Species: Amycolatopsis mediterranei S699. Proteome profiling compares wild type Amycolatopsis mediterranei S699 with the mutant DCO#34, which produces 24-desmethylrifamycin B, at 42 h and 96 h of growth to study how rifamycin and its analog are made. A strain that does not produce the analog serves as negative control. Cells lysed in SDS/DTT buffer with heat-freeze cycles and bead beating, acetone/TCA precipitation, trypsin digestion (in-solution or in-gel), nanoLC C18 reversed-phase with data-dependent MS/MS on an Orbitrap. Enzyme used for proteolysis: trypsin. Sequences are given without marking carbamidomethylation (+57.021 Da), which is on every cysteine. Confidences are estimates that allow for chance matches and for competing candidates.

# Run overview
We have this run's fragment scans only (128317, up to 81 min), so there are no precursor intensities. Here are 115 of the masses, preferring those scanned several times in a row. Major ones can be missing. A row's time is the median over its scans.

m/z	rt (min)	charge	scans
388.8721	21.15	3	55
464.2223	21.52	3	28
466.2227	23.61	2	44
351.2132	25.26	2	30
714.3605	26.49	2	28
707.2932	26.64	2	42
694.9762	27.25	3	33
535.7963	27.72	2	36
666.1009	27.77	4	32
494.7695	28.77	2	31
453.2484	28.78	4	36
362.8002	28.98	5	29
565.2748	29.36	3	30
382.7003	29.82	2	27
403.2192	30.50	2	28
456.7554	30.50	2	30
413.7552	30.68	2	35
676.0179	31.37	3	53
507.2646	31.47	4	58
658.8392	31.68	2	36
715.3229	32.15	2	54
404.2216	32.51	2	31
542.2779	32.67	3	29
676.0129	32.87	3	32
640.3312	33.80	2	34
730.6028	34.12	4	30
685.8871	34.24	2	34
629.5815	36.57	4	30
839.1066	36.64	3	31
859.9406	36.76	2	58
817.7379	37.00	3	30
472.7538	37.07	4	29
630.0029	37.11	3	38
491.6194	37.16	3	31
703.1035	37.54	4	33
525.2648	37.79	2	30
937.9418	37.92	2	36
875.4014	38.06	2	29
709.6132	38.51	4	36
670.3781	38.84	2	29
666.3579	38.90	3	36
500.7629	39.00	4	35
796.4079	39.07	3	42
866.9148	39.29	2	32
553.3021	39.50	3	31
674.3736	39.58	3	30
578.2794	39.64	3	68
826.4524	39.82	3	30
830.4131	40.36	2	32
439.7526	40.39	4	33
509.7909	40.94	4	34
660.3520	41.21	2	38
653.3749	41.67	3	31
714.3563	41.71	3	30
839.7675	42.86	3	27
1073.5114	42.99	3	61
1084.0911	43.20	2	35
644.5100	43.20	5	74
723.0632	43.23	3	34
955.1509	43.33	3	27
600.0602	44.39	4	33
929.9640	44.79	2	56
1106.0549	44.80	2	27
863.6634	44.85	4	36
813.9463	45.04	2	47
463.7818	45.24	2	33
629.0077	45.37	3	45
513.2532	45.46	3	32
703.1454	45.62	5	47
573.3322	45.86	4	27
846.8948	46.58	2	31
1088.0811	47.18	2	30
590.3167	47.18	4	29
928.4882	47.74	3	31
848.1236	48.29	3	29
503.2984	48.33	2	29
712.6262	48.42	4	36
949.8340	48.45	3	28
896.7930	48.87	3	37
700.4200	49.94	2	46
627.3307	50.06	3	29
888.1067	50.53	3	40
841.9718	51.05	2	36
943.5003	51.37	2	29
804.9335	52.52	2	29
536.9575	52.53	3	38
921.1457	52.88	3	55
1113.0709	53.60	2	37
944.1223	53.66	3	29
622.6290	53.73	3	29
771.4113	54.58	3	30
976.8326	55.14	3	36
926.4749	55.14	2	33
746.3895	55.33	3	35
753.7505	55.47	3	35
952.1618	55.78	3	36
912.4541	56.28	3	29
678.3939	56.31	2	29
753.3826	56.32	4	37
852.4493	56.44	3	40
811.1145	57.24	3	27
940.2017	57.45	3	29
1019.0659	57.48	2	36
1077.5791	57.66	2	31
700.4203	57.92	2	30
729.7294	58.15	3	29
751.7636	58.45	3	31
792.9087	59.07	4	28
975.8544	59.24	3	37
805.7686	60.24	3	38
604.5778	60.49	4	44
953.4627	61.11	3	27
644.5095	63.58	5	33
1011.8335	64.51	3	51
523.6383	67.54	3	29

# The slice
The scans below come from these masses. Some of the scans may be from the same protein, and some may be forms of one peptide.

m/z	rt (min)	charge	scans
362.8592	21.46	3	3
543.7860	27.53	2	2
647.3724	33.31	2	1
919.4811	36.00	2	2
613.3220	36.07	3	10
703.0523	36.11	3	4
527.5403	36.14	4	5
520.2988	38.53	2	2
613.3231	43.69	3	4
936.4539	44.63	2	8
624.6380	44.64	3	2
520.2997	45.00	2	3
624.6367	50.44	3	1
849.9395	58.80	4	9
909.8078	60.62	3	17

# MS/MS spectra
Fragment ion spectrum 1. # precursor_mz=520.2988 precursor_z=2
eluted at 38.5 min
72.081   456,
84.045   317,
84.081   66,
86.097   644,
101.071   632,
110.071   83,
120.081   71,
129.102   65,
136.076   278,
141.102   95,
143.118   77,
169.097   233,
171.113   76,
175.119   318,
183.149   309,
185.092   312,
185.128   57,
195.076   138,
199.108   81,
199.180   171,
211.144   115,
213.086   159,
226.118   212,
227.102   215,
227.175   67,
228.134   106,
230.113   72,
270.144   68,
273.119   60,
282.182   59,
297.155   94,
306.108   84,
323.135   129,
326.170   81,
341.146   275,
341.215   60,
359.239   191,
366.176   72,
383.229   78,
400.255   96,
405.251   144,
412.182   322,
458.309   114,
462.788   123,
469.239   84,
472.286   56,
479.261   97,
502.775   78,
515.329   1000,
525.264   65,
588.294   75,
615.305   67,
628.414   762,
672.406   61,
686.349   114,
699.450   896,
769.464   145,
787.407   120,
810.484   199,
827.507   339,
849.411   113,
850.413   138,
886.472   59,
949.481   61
Best candidate: DPQALGVALR
Estimated probability: 99%
From: Monooxygenase (RAM_07135, A0A9R0NSQ1)
Identified fragments:
imm(V) 72.081
imm(Q-NH3) 84.045
imm(L/I) 86.097
imm(Q) 101.071
internal-LG-CO 143.118
internal-LG 171.113
y1 175.119
a2 185.092
internal-AL 185.128
b2-H2O 195.076
b2 213.086
internal-PQ 226.118
internal-GVA 228.134
internal-PQA 297.155
b3-H2O 323.135
b3 341.146
internal-ALGV 341.215
y3 359.239
b4 412.182
y4 458.309
y9(2+) 462.788
y5 515.329
b5 525.264
y6 628.414
y7 699.450
y8-NH3 810.484
y8 827.507

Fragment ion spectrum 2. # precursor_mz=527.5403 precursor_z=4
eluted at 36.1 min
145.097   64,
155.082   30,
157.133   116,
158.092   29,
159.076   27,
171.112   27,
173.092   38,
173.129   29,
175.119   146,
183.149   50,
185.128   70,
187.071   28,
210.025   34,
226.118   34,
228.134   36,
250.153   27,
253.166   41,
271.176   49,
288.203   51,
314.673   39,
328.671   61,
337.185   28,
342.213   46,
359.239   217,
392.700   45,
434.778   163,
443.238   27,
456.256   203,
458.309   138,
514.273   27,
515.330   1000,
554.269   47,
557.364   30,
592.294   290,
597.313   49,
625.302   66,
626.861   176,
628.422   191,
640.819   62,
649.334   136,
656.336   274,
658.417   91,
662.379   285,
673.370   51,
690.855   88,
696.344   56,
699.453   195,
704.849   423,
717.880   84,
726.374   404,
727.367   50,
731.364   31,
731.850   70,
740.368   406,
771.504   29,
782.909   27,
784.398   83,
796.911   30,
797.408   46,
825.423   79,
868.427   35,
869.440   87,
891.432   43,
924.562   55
Relative to scan 1, the neutral mass is about 1067.55 Da heavier. Shared peaks include scan 1's y1, y3, y4, y5 and y7.
Best candidate: LRADAEQAGRDPQALGVALR
Estimated probability: 99%
From: Monooxygenase (RAM_07135, A0A9R0NSQ1)
Identified fragments:
internal-AL-CO 157.133
y1-NH3 158.092
internal-AD-CO 159.076
internal-LG 171.112
y1 175.119
internal-AL 185.128
internal-AD 187.071
internal-PQ 226.118
internal-GVA 228.134
b2-NH3 253.166
y2-NH3 271.176
y2 288.203
b6(2+) 328.671
y3-NH3 342.213
y3 359.239
b7(2+) 392.700
b4 456.256
y4 458.309
y5 515.330
b11(2+) 592.294
y12(2+) 626.861
b12(2+) 640.819
b6 656.336
y13(2+) 662.379
b13-NH3(2+) 696.344
y7 699.453
b13(2+) 704.849
b14-H2O(2+) 731.364
b14-NH3(2+) 731.850
b14(2+) 740.368
b7 784.398
b15(2+) 796.911
b15(2+) isotope 797.408
b16(2+) 825.423
y9 924.562

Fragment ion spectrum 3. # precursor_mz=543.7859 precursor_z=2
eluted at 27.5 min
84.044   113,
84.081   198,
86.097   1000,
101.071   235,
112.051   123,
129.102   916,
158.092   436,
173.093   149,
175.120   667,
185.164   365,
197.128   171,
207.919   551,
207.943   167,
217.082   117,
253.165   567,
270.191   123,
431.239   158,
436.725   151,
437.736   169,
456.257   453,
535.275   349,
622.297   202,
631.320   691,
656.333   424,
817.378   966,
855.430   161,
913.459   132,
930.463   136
Relative to scan 2, the neutral mass is about 1020.57 Da lighter. The peaks in common include that scan's b4, b6 and y1.
Best candidate: LRADAEQAGR
Estimated probability: 99%
From: Monooxygenase (RAM_07135, A0A9R0NSQ1)
Identified fragments:
imm(E-H2O) 84.044
imm(L/I) 86.097
imm(Q) 101.071
y1-NH3 158.092
y1 175.120
b2-NH3 253.165
b2 270.191
y4 431.239
b4 456.257
precursor-NH3(2+) 535.275
y6 631.320
b6 656.333
y8 817.378
b8 855.430

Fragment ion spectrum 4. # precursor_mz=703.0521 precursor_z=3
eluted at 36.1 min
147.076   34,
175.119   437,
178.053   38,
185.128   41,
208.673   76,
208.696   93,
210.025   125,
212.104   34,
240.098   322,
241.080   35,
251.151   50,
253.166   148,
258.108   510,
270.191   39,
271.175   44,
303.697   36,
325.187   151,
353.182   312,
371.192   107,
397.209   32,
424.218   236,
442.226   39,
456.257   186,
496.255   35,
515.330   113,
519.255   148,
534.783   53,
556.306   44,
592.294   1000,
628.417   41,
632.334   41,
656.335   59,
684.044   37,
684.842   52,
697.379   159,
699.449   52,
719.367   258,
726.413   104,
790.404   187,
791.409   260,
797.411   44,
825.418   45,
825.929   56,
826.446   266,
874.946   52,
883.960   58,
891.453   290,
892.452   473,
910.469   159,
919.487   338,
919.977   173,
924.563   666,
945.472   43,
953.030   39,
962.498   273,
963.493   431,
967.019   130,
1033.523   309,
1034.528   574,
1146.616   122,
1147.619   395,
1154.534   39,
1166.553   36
The same neutral mass as scan 2, at another charge and at about the same time. Shared peaks include scan 2's b4, b6, b11(2+), b16(2+), y1, y5, y7 and y9.
Best candidate: LRADAEQAGRDPQALGVALR
Estimated probability: 99%
From: Monooxygenase (RAM_07135, A0A9R0NSQ1)
Identified fragments:
y1 175.119
b2-NH3 253.166
b2 270.191
y2-NH3 271.175
b4 456.257
y5 515.330
b10(2+) 534.783
b11(2+) 592.294
y6 628.417
b6 656.335
precursor-NH3(3+) 697.379
y7 699.449
y14(2+) 726.413
b16(2+) 825.418
y16(2+) 826.446
b17(2+) 874.946
y17(2+) 883.960
b18(2+) 910.469
y18(2+) 919.487
y9 924.563
b19(2+) 967.019
b11-NH3 1166.553
Likely co-fragmented peptide: EQIAATASISAADR (2+), giving b2 258.108, b3 371.192, b4 442.226, y5 519.255, y6 632.334, y7 719.367, y8 790.404, y9 891.453, y11 1033.523, y12 1146.616

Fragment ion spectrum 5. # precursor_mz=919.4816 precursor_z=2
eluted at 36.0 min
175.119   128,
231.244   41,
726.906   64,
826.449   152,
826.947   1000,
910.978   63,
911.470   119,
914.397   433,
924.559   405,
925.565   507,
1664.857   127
Relative to scan 4, this peptide measures about 269.19 Da lighter. Recurring here: that scan's y1, y9 and y16(2+).
Best candidate: ADAEQAGRDPQALGVALR
Estimated probability: 60%
From: Monooxygenase (RAM_07135, A0A9R0NSQ1), if the peptide is right
Identified fragments:
y1 175.119
y16(2+) 826.449
precursor-NH3(2+) 910.978
b9 914.397
y9 924.559

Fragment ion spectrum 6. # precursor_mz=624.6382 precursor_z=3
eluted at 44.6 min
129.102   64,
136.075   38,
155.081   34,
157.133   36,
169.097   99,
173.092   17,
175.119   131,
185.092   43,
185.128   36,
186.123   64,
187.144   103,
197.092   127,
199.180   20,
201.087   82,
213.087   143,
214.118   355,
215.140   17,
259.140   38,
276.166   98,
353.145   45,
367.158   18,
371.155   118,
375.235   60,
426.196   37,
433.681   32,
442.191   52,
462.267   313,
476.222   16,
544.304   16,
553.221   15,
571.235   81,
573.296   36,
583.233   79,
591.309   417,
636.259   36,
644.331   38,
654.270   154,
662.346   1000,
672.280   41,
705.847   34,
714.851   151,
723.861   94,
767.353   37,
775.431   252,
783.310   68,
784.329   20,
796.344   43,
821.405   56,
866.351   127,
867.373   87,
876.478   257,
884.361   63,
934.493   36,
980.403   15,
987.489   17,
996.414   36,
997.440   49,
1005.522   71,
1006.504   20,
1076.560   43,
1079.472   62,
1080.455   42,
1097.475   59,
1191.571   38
Best candidate: VNPDPGTDAETIAESVTR
Estimated probability: 99%
From: Monooxygenase (RAM_07135, A0A9R0NSQ1)
Identified fragments:
internal-PG 155.081
internal-IA-CO 157.133
internal-AE-CO 173.092
y1 175.119
internal-PD-CO 185.092
internal-IA 185.128
a2 186.123
internal-TI-CO 187.144
b2-NH3 197.092
internal-AE 201.087
internal-PD 213.087
b2 214.118
internal-TI 215.140
y2-NH3 259.140
y2 276.166
internal-PDPG 367.158
internal-DPGT 371.155
y3 375.235
b4 426.196
internal-PGTDA 442.191
y4 462.267
internal-PGTDAE 571.235
y5-H2O 573.296
internal-PDPGTD 583.233
y5 591.309
y6-H2O 644.331
y6 662.346
y14-H2O(2+) 714.851
y14(2+) 723.861
y7 775.431
b8 796.344
y8 876.478
y9 1005.522
y10 1076.560
b11-H2O 1079.472
b11-NH3 1080.455
b11 1097.475

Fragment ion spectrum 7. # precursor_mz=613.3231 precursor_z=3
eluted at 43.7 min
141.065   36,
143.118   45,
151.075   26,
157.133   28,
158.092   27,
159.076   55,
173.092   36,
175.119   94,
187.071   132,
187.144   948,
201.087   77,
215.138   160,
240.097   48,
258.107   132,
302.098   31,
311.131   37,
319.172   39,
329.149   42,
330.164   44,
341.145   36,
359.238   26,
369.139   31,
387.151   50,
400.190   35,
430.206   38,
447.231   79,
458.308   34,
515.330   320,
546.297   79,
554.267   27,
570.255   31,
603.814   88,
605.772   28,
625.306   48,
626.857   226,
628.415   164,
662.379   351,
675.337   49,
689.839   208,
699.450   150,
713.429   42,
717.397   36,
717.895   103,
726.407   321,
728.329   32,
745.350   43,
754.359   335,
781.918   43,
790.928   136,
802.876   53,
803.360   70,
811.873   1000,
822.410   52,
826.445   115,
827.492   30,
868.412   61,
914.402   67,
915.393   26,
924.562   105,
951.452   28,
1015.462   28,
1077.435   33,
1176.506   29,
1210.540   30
Against scan 2, the neutral mass is about 269.18 Da lighter. The peaks in common include scan 2's y1, y3, y4, y5, y7, y9, y12(2+) and y13(2+). Moved by the same mass, divided by the ion's charge: that scan's b4 to 187.071 (b2 here), b6 to 387.151 (b4 here), b13(2+) to 570.255 (b11(2+) here), b14(2+) to 605.772 (b12(2+) here).
Best candidate: ADAEQAGRDPQALGVALR
Estimated probability: 99%
From: Monooxygenase (RAM_07135, A0A9R0NSQ1)
Identified fragments:
y1-NH3 158.092
a2 159.076
internal-AE-CO 173.092
y1 175.119
b2 187.071
internal-AE 201.087
b3-H2O 240.097
b3 258.107
internal-DPQ 341.145
y3 359.238
b4-H2O 369.139
b4 387.151
b8(2+) 400.190
y4 458.308
y5 515.330
b11(2+) 570.255
b12(2+) 605.772
y12(2+) 626.857
y6 628.415
y13(2+) 662.379
y7 699.450
y14-H2O(2+) 717.397
y14-NH3(2+) 717.895
y14(2+) 726.407
y15-H2O(2+) 781.918
y15(2+) 790.928
y16(2+) 826.445
b9 914.402
y9 924.562
b12 1210.540
Likely co-fragmented peptide: TLDEGDRVEFEVQSGR (3+), giving b2 215.138, y3 319.172, b3 330.164, y4 447.231, y5 546.297, y6 675.337, y7 822.410, y8 951.452, b9 1015.462

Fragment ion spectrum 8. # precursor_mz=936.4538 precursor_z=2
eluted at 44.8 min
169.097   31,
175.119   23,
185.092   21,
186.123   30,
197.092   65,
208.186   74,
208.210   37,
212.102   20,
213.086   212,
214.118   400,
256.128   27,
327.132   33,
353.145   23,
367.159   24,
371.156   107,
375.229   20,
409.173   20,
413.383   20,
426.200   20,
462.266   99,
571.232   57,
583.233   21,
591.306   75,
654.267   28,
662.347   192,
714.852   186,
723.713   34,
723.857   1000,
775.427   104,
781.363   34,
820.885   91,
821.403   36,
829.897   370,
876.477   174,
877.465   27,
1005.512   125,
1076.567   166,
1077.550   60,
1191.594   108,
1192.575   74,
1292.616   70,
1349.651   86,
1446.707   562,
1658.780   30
Same neutral mass as scan 6, in a different charge state and at about the same time. The peaks in common include scan 6's y4, y5, y6, y7, y8, y9, y10 and y14(2+).
Best candidate: VNPDPGTDAETIAESVTR
Estimated probability: 99%
From: Monooxygenase (RAM_07135, A0A9R0NSQ1)
Identified fragments:
y1 175.119
internal-PD-CO 185.092
a2 186.123
b2-NH3 197.092
internal-NP 212.102
internal-PD 213.086
b2 214.118
internal-PGT 256.128
internal-NPD 327.132
internal-PDPG 367.159
internal-DPGT 371.156
y3 375.229
b4-NH3 409.173
b4 426.200
y4 462.266
internal-PGTDAE 571.232
internal-PDPGTD 583.233
y5 591.306
y6 662.347
y14-H2O(2+) 714.852
y14(2+) 723.857
y7 775.427
y15(2+) 781.363
y16-H2O(2+) 820.885
y16(2+) 829.897
y8 876.477
y9 1005.512
y10 1076.567
y11 1191.594
y12 1292.616
y13 1349.651
y14 1446.707
y16 1658.780

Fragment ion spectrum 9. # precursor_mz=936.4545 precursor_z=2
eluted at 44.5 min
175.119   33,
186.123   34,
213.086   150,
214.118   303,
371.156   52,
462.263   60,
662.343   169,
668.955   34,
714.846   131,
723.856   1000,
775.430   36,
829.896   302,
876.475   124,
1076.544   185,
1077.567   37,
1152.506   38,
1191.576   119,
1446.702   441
Same precursor as scan 8 and at about the same time. Recurring here: that scan's y6, y7, y8, y10, y11, y14, y14(2+) and y16(2+).
Best candidate: VNPDPGTDAETIAESVTR
Estimated probability: 99%
From: Monooxygenase (RAM_07135, A0A9R0NSQ1)
Identified fragments:
y1 175.119
a2 186.123
internal-PD 213.086
b2 214.118
internal-DPGT 371.156
y4 462.263
y6 662.343
y14-H2O(2+) 714.846
y14(2+) 723.856
y7 775.430
y16(2+) 829.896
y8 876.475
y10 1076.544
y11 1191.576
y14 1446.702

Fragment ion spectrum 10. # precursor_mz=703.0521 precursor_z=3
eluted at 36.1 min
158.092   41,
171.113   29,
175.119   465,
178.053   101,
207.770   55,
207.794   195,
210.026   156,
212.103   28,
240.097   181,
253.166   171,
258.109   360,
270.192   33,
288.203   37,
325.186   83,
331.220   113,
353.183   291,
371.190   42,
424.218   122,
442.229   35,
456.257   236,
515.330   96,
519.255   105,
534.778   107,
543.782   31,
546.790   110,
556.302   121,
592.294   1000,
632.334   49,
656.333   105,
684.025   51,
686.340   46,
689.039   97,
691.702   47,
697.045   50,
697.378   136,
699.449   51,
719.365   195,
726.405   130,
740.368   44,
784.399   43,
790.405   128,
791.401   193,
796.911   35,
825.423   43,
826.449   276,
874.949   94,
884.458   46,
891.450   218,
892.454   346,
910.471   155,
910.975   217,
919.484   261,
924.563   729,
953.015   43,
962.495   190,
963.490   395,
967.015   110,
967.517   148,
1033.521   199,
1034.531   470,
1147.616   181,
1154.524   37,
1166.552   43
The same precursor as scan 4 and at about the same time. The peaks in common include that scan's b19(2+), y1, y5, y7, y9, y14(2+), y16(2+) and y18(2+).
Best candidate: LRADAEQAGRDPQALGVALR
Estimated probability: 99%
From: Monooxygenase (RAM_07135, A0A9R0NSQ1)
Identified fragments:
y1-NH3 158.092
internal-LG 171.113
y1 175.119
b2-NH3 253.166
b2 270.192
y2 288.203
b4 456.257
y5 515.330
b10(2+) 534.778
b11(2+) 592.294
b6 656.333
precursor-H2O(3+) 697.045
precursor-NH3(3+) 697.378
y7 699.449
y14(2+) 726.405
b14(2+) 740.368
b7 784.399
b15(2+) 796.911
b16(2+) 825.423
y16(2+) 826.449
b17(2+) 874.949
b18(2+) 910.471
y18-NH3(2+) 910.975
y18(2+) 919.484
y9 924.563
b19(2+) 967.015
b19(2+) isotope 967.517
b11-NH3 1166.552
Likely co-fragmented peptide: EQIAATASISAADR (2+), giving b2 258.109, b3 371.190, b4 442.229, y5 519.255, y6 632.334, y7 719.365, y8 790.405, y9 891.450, y10 962.495, y11 1033.521

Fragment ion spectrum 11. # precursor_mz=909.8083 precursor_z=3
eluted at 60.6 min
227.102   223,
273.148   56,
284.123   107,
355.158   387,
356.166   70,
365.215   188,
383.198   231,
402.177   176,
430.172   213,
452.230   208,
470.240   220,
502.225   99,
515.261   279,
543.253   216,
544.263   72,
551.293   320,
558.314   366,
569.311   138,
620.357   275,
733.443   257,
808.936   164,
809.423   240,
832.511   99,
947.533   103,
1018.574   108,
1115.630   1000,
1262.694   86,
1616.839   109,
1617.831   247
Best candidate: ADGWLPVWSVPEQFPADVITSTLAK
Estimated probability: 90%
From: Monooxygenase (RAM_07135, A0A9R0NSQ1)
Identified fragments:
internal-PE 227.102
internal-PAD 284.123
internal-PEQ 355.158
a4 402.177
b4 430.172
internal-PVWS 470.240
internal-PEQF 502.225
a5 515.261
b5 543.253
y11(2+) 558.314
y6 620.357
y7 733.443
y15(2+) 808.936
y8 832.511
y9 947.533
y10 1018.574
y11 1115.630
y12 1262.694
y15 1616.839

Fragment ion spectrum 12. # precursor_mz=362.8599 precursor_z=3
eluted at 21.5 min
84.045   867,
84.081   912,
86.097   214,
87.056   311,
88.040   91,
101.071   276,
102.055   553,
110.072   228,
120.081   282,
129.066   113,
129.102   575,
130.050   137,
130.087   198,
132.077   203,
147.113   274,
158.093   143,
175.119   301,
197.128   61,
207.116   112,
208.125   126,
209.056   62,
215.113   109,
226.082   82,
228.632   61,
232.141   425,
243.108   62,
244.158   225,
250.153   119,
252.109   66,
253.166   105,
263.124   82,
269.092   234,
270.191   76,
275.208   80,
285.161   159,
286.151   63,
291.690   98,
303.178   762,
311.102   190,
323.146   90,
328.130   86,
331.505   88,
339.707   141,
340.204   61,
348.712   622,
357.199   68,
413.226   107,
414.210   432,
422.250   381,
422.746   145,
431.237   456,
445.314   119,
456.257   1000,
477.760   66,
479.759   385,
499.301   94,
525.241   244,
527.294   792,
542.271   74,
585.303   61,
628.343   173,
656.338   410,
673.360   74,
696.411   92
Same neutral mass as scan 3, in a different charge state, but 6 min earlier. Recurring here: scan 3's b2, b4, b6, y1 and y4.
Best candidate: LRADAEQAGR
Estimated probability: 99%
From: Monooxygenase (RAM_07135, A0A9R0NSQ1)
Identified fragments:
imm(E-H2O) 84.045
imm(L/I) 86.097
imm(D) 88.040
imm(Q) 101.071
imm(E) 102.055
y1-NH3 158.093
y1 175.119
y2-NH3 215.113
b4(2+) 228.632
y2 232.141
b2-NH3 253.166
b2 270.191
y3-NH3 286.151
y3 303.178
y4-H2O 413.226
y4-NH3 414.210
y4 431.237
b4 456.257
a5 499.301
b5 527.294
y5-H2O 542.271
a6 628.343
b6 656.338

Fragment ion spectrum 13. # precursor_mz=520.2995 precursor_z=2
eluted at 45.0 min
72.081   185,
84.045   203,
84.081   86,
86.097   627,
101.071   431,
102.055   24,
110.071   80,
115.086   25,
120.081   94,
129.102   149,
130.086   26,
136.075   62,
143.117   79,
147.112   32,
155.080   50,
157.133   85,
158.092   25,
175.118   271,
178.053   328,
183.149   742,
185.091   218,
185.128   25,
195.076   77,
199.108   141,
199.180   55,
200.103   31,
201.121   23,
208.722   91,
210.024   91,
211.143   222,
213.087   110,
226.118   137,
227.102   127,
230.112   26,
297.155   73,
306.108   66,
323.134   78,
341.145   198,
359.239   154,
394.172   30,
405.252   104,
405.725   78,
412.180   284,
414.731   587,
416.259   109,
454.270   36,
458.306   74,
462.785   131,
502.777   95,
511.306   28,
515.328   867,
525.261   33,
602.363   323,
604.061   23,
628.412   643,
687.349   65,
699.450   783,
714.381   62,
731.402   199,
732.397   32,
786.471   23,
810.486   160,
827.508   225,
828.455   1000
Same precursor as scan 1, but 6 min later. The peaks in common include scan 1's y1, y3, y4, y5, y6, y7, y8 and y9(2+).
Best candidate: DPQALGVALR
Estimated probability: 99%
From: Monooxygenase (RAM_07135, A0A9R0NSQ1)
Identified fragments:
imm(V) 72.081
imm(Q-NH3) 84.045
imm(L/I) 86.097
imm(Q) 101.071
internal-AL-CO 157.133
y1-NH3 158.092
y1 175.118
a2 185.091
internal-AL 185.128
b2-H2O 195.076
internal-QA 200.103
b2 213.087
internal-PQ 226.118
internal-PQA 297.155
b3-H2O 323.134
b3 341.145
y3 359.239
b4-H2O 394.172
b4 412.180
y9-NH3(2+) 454.270
y4 458.306
y9(2+) 462.785
y5 515.328
b5 525.261
y6 628.412
y7 699.450
y8-NH3 810.486
y8 827.508

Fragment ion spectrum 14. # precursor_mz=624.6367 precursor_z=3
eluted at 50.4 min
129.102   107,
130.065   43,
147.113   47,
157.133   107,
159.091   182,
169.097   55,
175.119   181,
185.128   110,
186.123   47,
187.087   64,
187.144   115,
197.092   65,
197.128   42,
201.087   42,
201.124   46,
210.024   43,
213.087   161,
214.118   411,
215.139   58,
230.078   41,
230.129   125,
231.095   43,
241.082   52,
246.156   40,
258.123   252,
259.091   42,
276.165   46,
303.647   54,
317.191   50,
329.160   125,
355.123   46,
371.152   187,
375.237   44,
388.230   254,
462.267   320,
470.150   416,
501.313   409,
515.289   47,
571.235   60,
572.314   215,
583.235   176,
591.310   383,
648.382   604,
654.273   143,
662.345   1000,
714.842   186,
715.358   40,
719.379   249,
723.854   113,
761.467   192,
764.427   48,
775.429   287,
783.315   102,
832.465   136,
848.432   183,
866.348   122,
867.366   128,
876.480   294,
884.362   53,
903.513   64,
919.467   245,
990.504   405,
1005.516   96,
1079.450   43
The same precursor as scan 6, but 6 min later. The peaks in common include that scan's y3, y4, y5, y6, y7, y8, y9 and y14(2+).
Best candidate: VNPDPGTDAETIAESVTR
Estimated probability: 99%
From: Monooxygenase (RAM_07135, A0A9R0NSQ1)
Identified fragments:
y1 175.119
a2 186.123
b2-NH3 197.092
b2 214.118
y2 276.165
internal-DPGT 371.152
y3 375.237
y4 462.267
internal-PGTDAE 571.235
internal-PDPGTD 583.235
y5 591.310
y6 662.345
y14-H2O(2+) 714.842
y14(2+) 723.854
y7 775.429
y8 876.480
y9 1005.516
b11-H2O 1079.450
Likely co-fragmented peptide: AWAAEFGPSGVR (2+), giving b2 258.123, b3 329.160, y5 515.289, y6 572.314, y7 719.379, y9 919.467, y10 990.504

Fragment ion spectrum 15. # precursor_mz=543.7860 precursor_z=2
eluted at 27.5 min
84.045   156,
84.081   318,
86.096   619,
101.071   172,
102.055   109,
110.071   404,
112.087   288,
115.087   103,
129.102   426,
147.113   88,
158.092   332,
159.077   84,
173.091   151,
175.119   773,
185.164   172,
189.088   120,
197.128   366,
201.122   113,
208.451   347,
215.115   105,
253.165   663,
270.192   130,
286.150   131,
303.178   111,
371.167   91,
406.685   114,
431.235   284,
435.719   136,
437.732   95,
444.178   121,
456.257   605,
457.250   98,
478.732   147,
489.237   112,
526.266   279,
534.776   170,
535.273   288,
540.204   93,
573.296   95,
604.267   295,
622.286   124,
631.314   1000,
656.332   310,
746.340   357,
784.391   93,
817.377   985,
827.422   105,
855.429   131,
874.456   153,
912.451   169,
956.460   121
Same precursor as scan 3 and at about the same time. Shared peaks include scan 3's b2, b4, b6, b8, y1, y4, y6 and y8.
Best candidate: LRADAEQAGR
Estimated probability: 99%
From: Monooxygenase (RAM_07135, A0A9R0NSQ1)
Identified fragments:
imm(E-H2O) 84.045
imm(L/I) 86.096
imm(Q) 101.071
imm(E) 102.055
imm(R-NH3) 112.087
y1-NH3 158.092
y1 175.119
y2-NH3 215.115
b2-NH3 253.165
b2 270.192
y3-NH3 286.150
y3 303.178
y4 431.235
b4 456.257
y9-NH3(2+) 478.732
precursor-H2O(2+) 534.776
precursor-NH3(2+) 535.273
y6 631.314
b6 656.332
y7 746.340
b7 784.391
y8 817.377
b8 855.429
b9 912.451
y9-NH3 956.460

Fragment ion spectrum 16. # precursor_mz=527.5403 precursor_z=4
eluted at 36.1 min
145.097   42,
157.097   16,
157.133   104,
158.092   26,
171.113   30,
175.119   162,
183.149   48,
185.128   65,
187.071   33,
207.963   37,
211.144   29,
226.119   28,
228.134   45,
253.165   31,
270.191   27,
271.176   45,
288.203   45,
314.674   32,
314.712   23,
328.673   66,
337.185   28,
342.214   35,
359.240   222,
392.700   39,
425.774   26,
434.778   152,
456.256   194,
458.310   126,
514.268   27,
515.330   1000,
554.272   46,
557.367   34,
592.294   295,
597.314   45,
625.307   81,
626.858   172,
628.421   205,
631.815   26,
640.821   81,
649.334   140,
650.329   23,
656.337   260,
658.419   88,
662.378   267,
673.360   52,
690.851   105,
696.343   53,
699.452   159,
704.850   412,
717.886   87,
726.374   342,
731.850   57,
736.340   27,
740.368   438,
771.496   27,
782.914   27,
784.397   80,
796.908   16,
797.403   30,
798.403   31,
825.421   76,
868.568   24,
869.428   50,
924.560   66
Same precursor as scan 2 and at about the same time. Recurring here: scan 2's y2, y3, y4, y5, y7, y9, y12(2+) and y13(2+).
Best candidate: LRADAEQAGRDPQALGVALR
Estimated probability: 99%
From: Monooxygenase (RAM_07135, A0A9R0NSQ1)
Identified fragments:
internal-GV 157.097
internal-AL-CO 157.133
y1-NH3 158.092
internal-LG 171.113
y1 175.119
internal-AL 185.128
internal-AD 187.071
internal-PQ 226.119
internal-GVA 228.134
b2-NH3 253.165
b2 270.191
y2-NH3 271.176
y2 288.203
y6(2+) 314.712
b6(2+) 328.673
y3-NH3 342.214
y3 359.240
b7(2+) 392.700
b4 456.256
y4 458.310
y5 515.330
b11(2+) 592.294
y12(2+) 626.858
b12-H2O(2+) 631.815
b12(2+) 640.821
b6 656.337
y13(2+) 662.378
b13-NH3(2+) 696.343
y7 699.452
b13(2+) 704.850
b14-NH3(2+) 731.850
b14(2+) 740.368
b7 784.397
b15(2+) 796.908
b15(2+) isotope 797.403
b16(2+) 825.421
y9 924.560

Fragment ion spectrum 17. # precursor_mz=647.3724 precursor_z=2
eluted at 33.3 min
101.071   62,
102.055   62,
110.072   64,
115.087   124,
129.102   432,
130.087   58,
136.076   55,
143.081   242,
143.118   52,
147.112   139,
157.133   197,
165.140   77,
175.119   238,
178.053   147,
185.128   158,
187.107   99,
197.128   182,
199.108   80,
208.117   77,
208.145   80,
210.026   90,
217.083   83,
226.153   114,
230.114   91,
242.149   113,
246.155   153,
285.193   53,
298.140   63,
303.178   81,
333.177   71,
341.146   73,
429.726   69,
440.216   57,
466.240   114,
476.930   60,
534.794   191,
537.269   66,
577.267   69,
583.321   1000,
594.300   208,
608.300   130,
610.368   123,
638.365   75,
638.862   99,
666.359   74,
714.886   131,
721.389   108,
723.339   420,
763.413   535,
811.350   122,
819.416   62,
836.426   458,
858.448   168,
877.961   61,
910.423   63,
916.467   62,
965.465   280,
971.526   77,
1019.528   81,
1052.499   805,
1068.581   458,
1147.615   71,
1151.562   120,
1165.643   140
Best candidate: KPPIHLAGFGEK
Estimated probability: 99%
From: Monooxygenase (RAM_07135, A0A9R0NSQ1)
Identified fragments:
imm(E) 102.055
imm(H) 110.072
y1-H2O 129.102
y1-NH3 130.087
y1 147.112
b2-H2O 208.145
b2 226.153
y3 333.177
y8(2+) 429.726
y10(2+) 534.794
y5 537.269
y11(2+) 583.321
y6 608.300
precursor-H2O(2+) 638.365
precursor-NH3(2+) 638.862
y7 721.389
y8 858.448
y9 971.526
y10 1068.581
b11 1147.615
y11 1165.643
Likely co-fragmented peptide: AAVSEIEQYQR (2+), giving b2 143.081, y1 175.119, b3 242.149, y2 303.178, y3 466.240, y4 594.300, y5 723.339, y6 836.426, y7 965.465, y8 1052.499, y9 1151.562

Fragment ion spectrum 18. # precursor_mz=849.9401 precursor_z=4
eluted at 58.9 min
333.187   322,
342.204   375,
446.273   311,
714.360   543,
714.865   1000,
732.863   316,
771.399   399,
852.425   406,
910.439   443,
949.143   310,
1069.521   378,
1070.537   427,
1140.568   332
Best candidate: IVELVNPDHTFVDLTYLTGSIEEHLDLTGR
Estimated probability: 60%
From: Monooxygenase (RAM_07135, A0A9R0NSQ1), if the peptide is right
Identified fragments:
y3 333.187
b3 342.204
y4 446.273
y13(2+) 714.360
y15(2+) 852.425
y24(3+) 910.439
y9 1069.521

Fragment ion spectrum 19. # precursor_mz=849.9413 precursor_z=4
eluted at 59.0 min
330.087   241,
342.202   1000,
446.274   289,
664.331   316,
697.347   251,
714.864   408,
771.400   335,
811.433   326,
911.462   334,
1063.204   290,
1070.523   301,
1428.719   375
Best candidate: IVELVNPDHTFVDLTYLTGSIEEHLDLTGR
Estimated probability: 60%
From: Monooxygenase (RAM_07135, A0A9R0NSQ1), if the peptide is right
Identified fragments:
b3 342.202
y4 446.274
y7 811.433

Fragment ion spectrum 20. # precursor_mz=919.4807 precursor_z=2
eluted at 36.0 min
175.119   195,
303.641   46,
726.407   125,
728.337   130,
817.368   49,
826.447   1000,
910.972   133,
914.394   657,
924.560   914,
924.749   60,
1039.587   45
Same neutral mass as scan 7, at another charge, but 8 min earlier. Shared peaks include scan 7's b9, y1, y9, y14(2+) and y16(2+).
Best candidate: ADAEQAGRDPQALGVALR
Estimated probability: 90%
From: Monooxygenase (RAM_07135, A0A9R0NSQ1)
Identified fragments:
y1 175.119
y14(2+) 726.407
y16(2+) 826.447
precursor-NH3(2+) 910.972
b9 914.394
y9 924.560
y10 1039.587

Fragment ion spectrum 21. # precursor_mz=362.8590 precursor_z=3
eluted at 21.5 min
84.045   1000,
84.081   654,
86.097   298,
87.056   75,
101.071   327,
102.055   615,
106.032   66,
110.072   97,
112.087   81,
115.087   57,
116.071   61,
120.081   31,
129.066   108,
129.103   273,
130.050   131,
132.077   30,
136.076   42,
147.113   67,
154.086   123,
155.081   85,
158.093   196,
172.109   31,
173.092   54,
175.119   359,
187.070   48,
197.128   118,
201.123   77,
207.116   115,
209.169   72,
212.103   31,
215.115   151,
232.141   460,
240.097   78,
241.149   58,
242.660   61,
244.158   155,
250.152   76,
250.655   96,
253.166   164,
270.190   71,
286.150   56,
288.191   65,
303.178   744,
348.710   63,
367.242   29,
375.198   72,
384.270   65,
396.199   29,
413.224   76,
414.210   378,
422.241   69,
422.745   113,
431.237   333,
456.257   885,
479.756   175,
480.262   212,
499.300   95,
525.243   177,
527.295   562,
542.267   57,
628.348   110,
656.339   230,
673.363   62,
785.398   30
Same neutral mass as scan 3, in a different charge state, but 6 min earlier. The peaks in common include that scan's b2, b4, b6, y1 and y4.
Best candidate: LRADAEQAGR
Estimated probability: 99%
From: Monooxygenase (RAM_07135, A0A9R0NSQ1)
Identified fragments:
imm(E-H2O) 84.045
imm(L/I) 86.097
imm(Q) 101.071
imm(E) 102.055
imm(R-NH3) 112.087
internal-AG 129.066
y1-NH3 158.093
y1 175.119
internal-AD 187.070
y2-NH3 215.115
y2 232.141
b2-NH3 253.166
b2 270.190
y3-NH3 286.150
y3 303.178
y4-H2O 413.224
y4-NH3 414.210
y4 431.237
b4 456.257
a5 499.300
b5 527.295
y5-H2O 542.267
b6 656.339

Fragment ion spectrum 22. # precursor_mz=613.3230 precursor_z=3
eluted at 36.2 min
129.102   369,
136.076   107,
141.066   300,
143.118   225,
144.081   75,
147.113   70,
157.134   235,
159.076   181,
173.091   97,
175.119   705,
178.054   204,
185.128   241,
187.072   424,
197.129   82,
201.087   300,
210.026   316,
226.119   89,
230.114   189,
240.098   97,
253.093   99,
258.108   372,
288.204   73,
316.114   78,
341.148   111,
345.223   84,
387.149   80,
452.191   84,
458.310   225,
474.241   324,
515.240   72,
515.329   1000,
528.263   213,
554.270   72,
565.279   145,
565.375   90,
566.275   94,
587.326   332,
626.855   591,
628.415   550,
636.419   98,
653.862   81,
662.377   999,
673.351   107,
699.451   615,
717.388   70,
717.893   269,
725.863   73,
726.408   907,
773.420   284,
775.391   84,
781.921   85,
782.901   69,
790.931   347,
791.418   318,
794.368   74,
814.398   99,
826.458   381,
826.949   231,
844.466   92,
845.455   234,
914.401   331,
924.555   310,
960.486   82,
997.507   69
Same precursor as scan 7, but 7 min earlier. Shared peaks include that scan's y6, y7, y9, y12(2+), y13(2+), y14(2+), y15(2+) and y16(2+).
Best candidate: ADAEQAGRDPQALGVALR
Estimated probability: 99%
From: Monooxygenase (RAM_07135, A0A9R0NSQ1)
Identified fragments:
internal-AL-CO 157.134
a2 159.076
internal-AE-CO 173.091
y1 175.119
internal-AL 185.128
b2 187.072
internal-AE 201.087
internal-PQ 226.119
a3 230.114
b3-H2O 240.098
b3 258.108
y2 288.204
internal-DAE 316.114
internal-DPQ 341.148
b4 387.149
y4 458.310
y5 515.329
y12(2+) 626.855
y6 628.415
y13-NH3(2+) 653.862
y13(2+) 662.377
y7 699.451
y14-NH3(2+) 717.893
y14(2+) 726.408
y15-H2O(2+) 781.921
y15(2+) 790.931
y16(2+) 826.458
b9 914.401
y9 924.555

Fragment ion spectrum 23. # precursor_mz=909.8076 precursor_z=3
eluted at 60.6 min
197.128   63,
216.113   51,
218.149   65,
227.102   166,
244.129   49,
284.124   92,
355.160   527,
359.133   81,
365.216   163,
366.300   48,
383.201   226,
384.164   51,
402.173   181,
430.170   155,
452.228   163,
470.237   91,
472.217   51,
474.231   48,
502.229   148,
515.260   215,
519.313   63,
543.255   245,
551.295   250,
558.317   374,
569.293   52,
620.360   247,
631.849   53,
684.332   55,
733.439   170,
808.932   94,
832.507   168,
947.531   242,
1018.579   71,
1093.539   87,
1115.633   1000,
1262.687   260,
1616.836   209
The same precursor as scan 11 and at about the same time. The peaks in common include scan 11's y8, y9, y10, y11, y11(2+), y12, y15 and y15(2+).
Best candidate: ADGWLPVWSVPEQFPADVITSTLAK
Estimated probability: 99%
From: Monooxygenase (RAM_07135, A0A9R0NSQ1)
Identified fragments:
internal-PV 197.128
y2 218.149
internal-PE 227.102
internal-PAD 284.124
internal-PEQ 355.160
internal-DGW 359.133
a4 402.173
b4 430.170
internal-PVWS 470.237
internal-DGWL 472.217
internal-PEQF 502.229
a5 515.260
y5 519.313
b5 543.255
y11(2+) 558.317
y6 620.360
y12(2+) 631.849
y7 733.439
y15(2+) 808.932
y8 832.507
y9 947.531
y10 1018.579
b10-H2O 1093.539
y11 1115.633
y12 1262.687
y15 1616.836

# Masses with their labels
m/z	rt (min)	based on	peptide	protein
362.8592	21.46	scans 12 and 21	LRADAEQAGR	Monooxygenase (A0A9R0NSQ1)
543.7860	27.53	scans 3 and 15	LRADAEQAGR	Monooxygenase (A0A9R0NSQ1)
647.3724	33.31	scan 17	KPPIHLAGFGEK	Monooxygenase (A0A9R0NSQ1)
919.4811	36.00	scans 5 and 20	ADAEQAGRDPQALGVALR	Monooxygenase (A0A9R0NSQ1)
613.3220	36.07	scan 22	ADAEQAGRDPQALGVALR	Monooxygenase (A0A9R0NSQ1)
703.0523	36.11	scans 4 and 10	LRADAEQAGRDPQALGVALR	Monooxygenase (A0A9R0NSQ1)
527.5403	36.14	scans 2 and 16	LRADAEQAGRDPQALGVALR	Monooxygenase (A0A9R0NSQ1)
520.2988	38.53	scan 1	DPQALGVALR	Monooxygenase (A0A9R0NSQ1)
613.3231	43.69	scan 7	ADAEQAGRDPQALGVALR	Monooxygenase (A0A9R0NSQ1)
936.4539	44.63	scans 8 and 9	VNPDPGTDAETIAESVTR	Monooxygenase (A0A9R0NSQ1)
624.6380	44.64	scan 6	VNPDPGTDAETIAESVTR	Monooxygenase (A0A9R0NSQ1)
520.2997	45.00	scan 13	DPQALGVALR	Monooxygenase (A0A9R0NSQ1)
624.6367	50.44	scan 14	VNPDPGTDAETIAESVTR	Monooxygenase (A0A9R0NSQ1)
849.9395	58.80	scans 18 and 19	IVELVNPDHTFVDLTYLTGSIEEHLDLTGR (uncertain)	Monooxygenase (A0A9R0NSQ1), if the peptide is right
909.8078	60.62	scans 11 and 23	ADGWLPVWSVPEQFPADVITSTLAK	Monooxygenase (A0A9R0NSQ1)

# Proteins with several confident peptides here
- Scans 1, 2, 3, 4, 6, 7, 8, 9, 10, 11, 12, 13, 14, 15, 16, 17, 20, 21, 22 and 23: 7 peptides of Monooxygenase (RAM_07135, A0A9R0NSQ1). These scans cover residues 177-188 and 197-259 of its 297 residues. Scans 5, 18 and 19 may belong here too.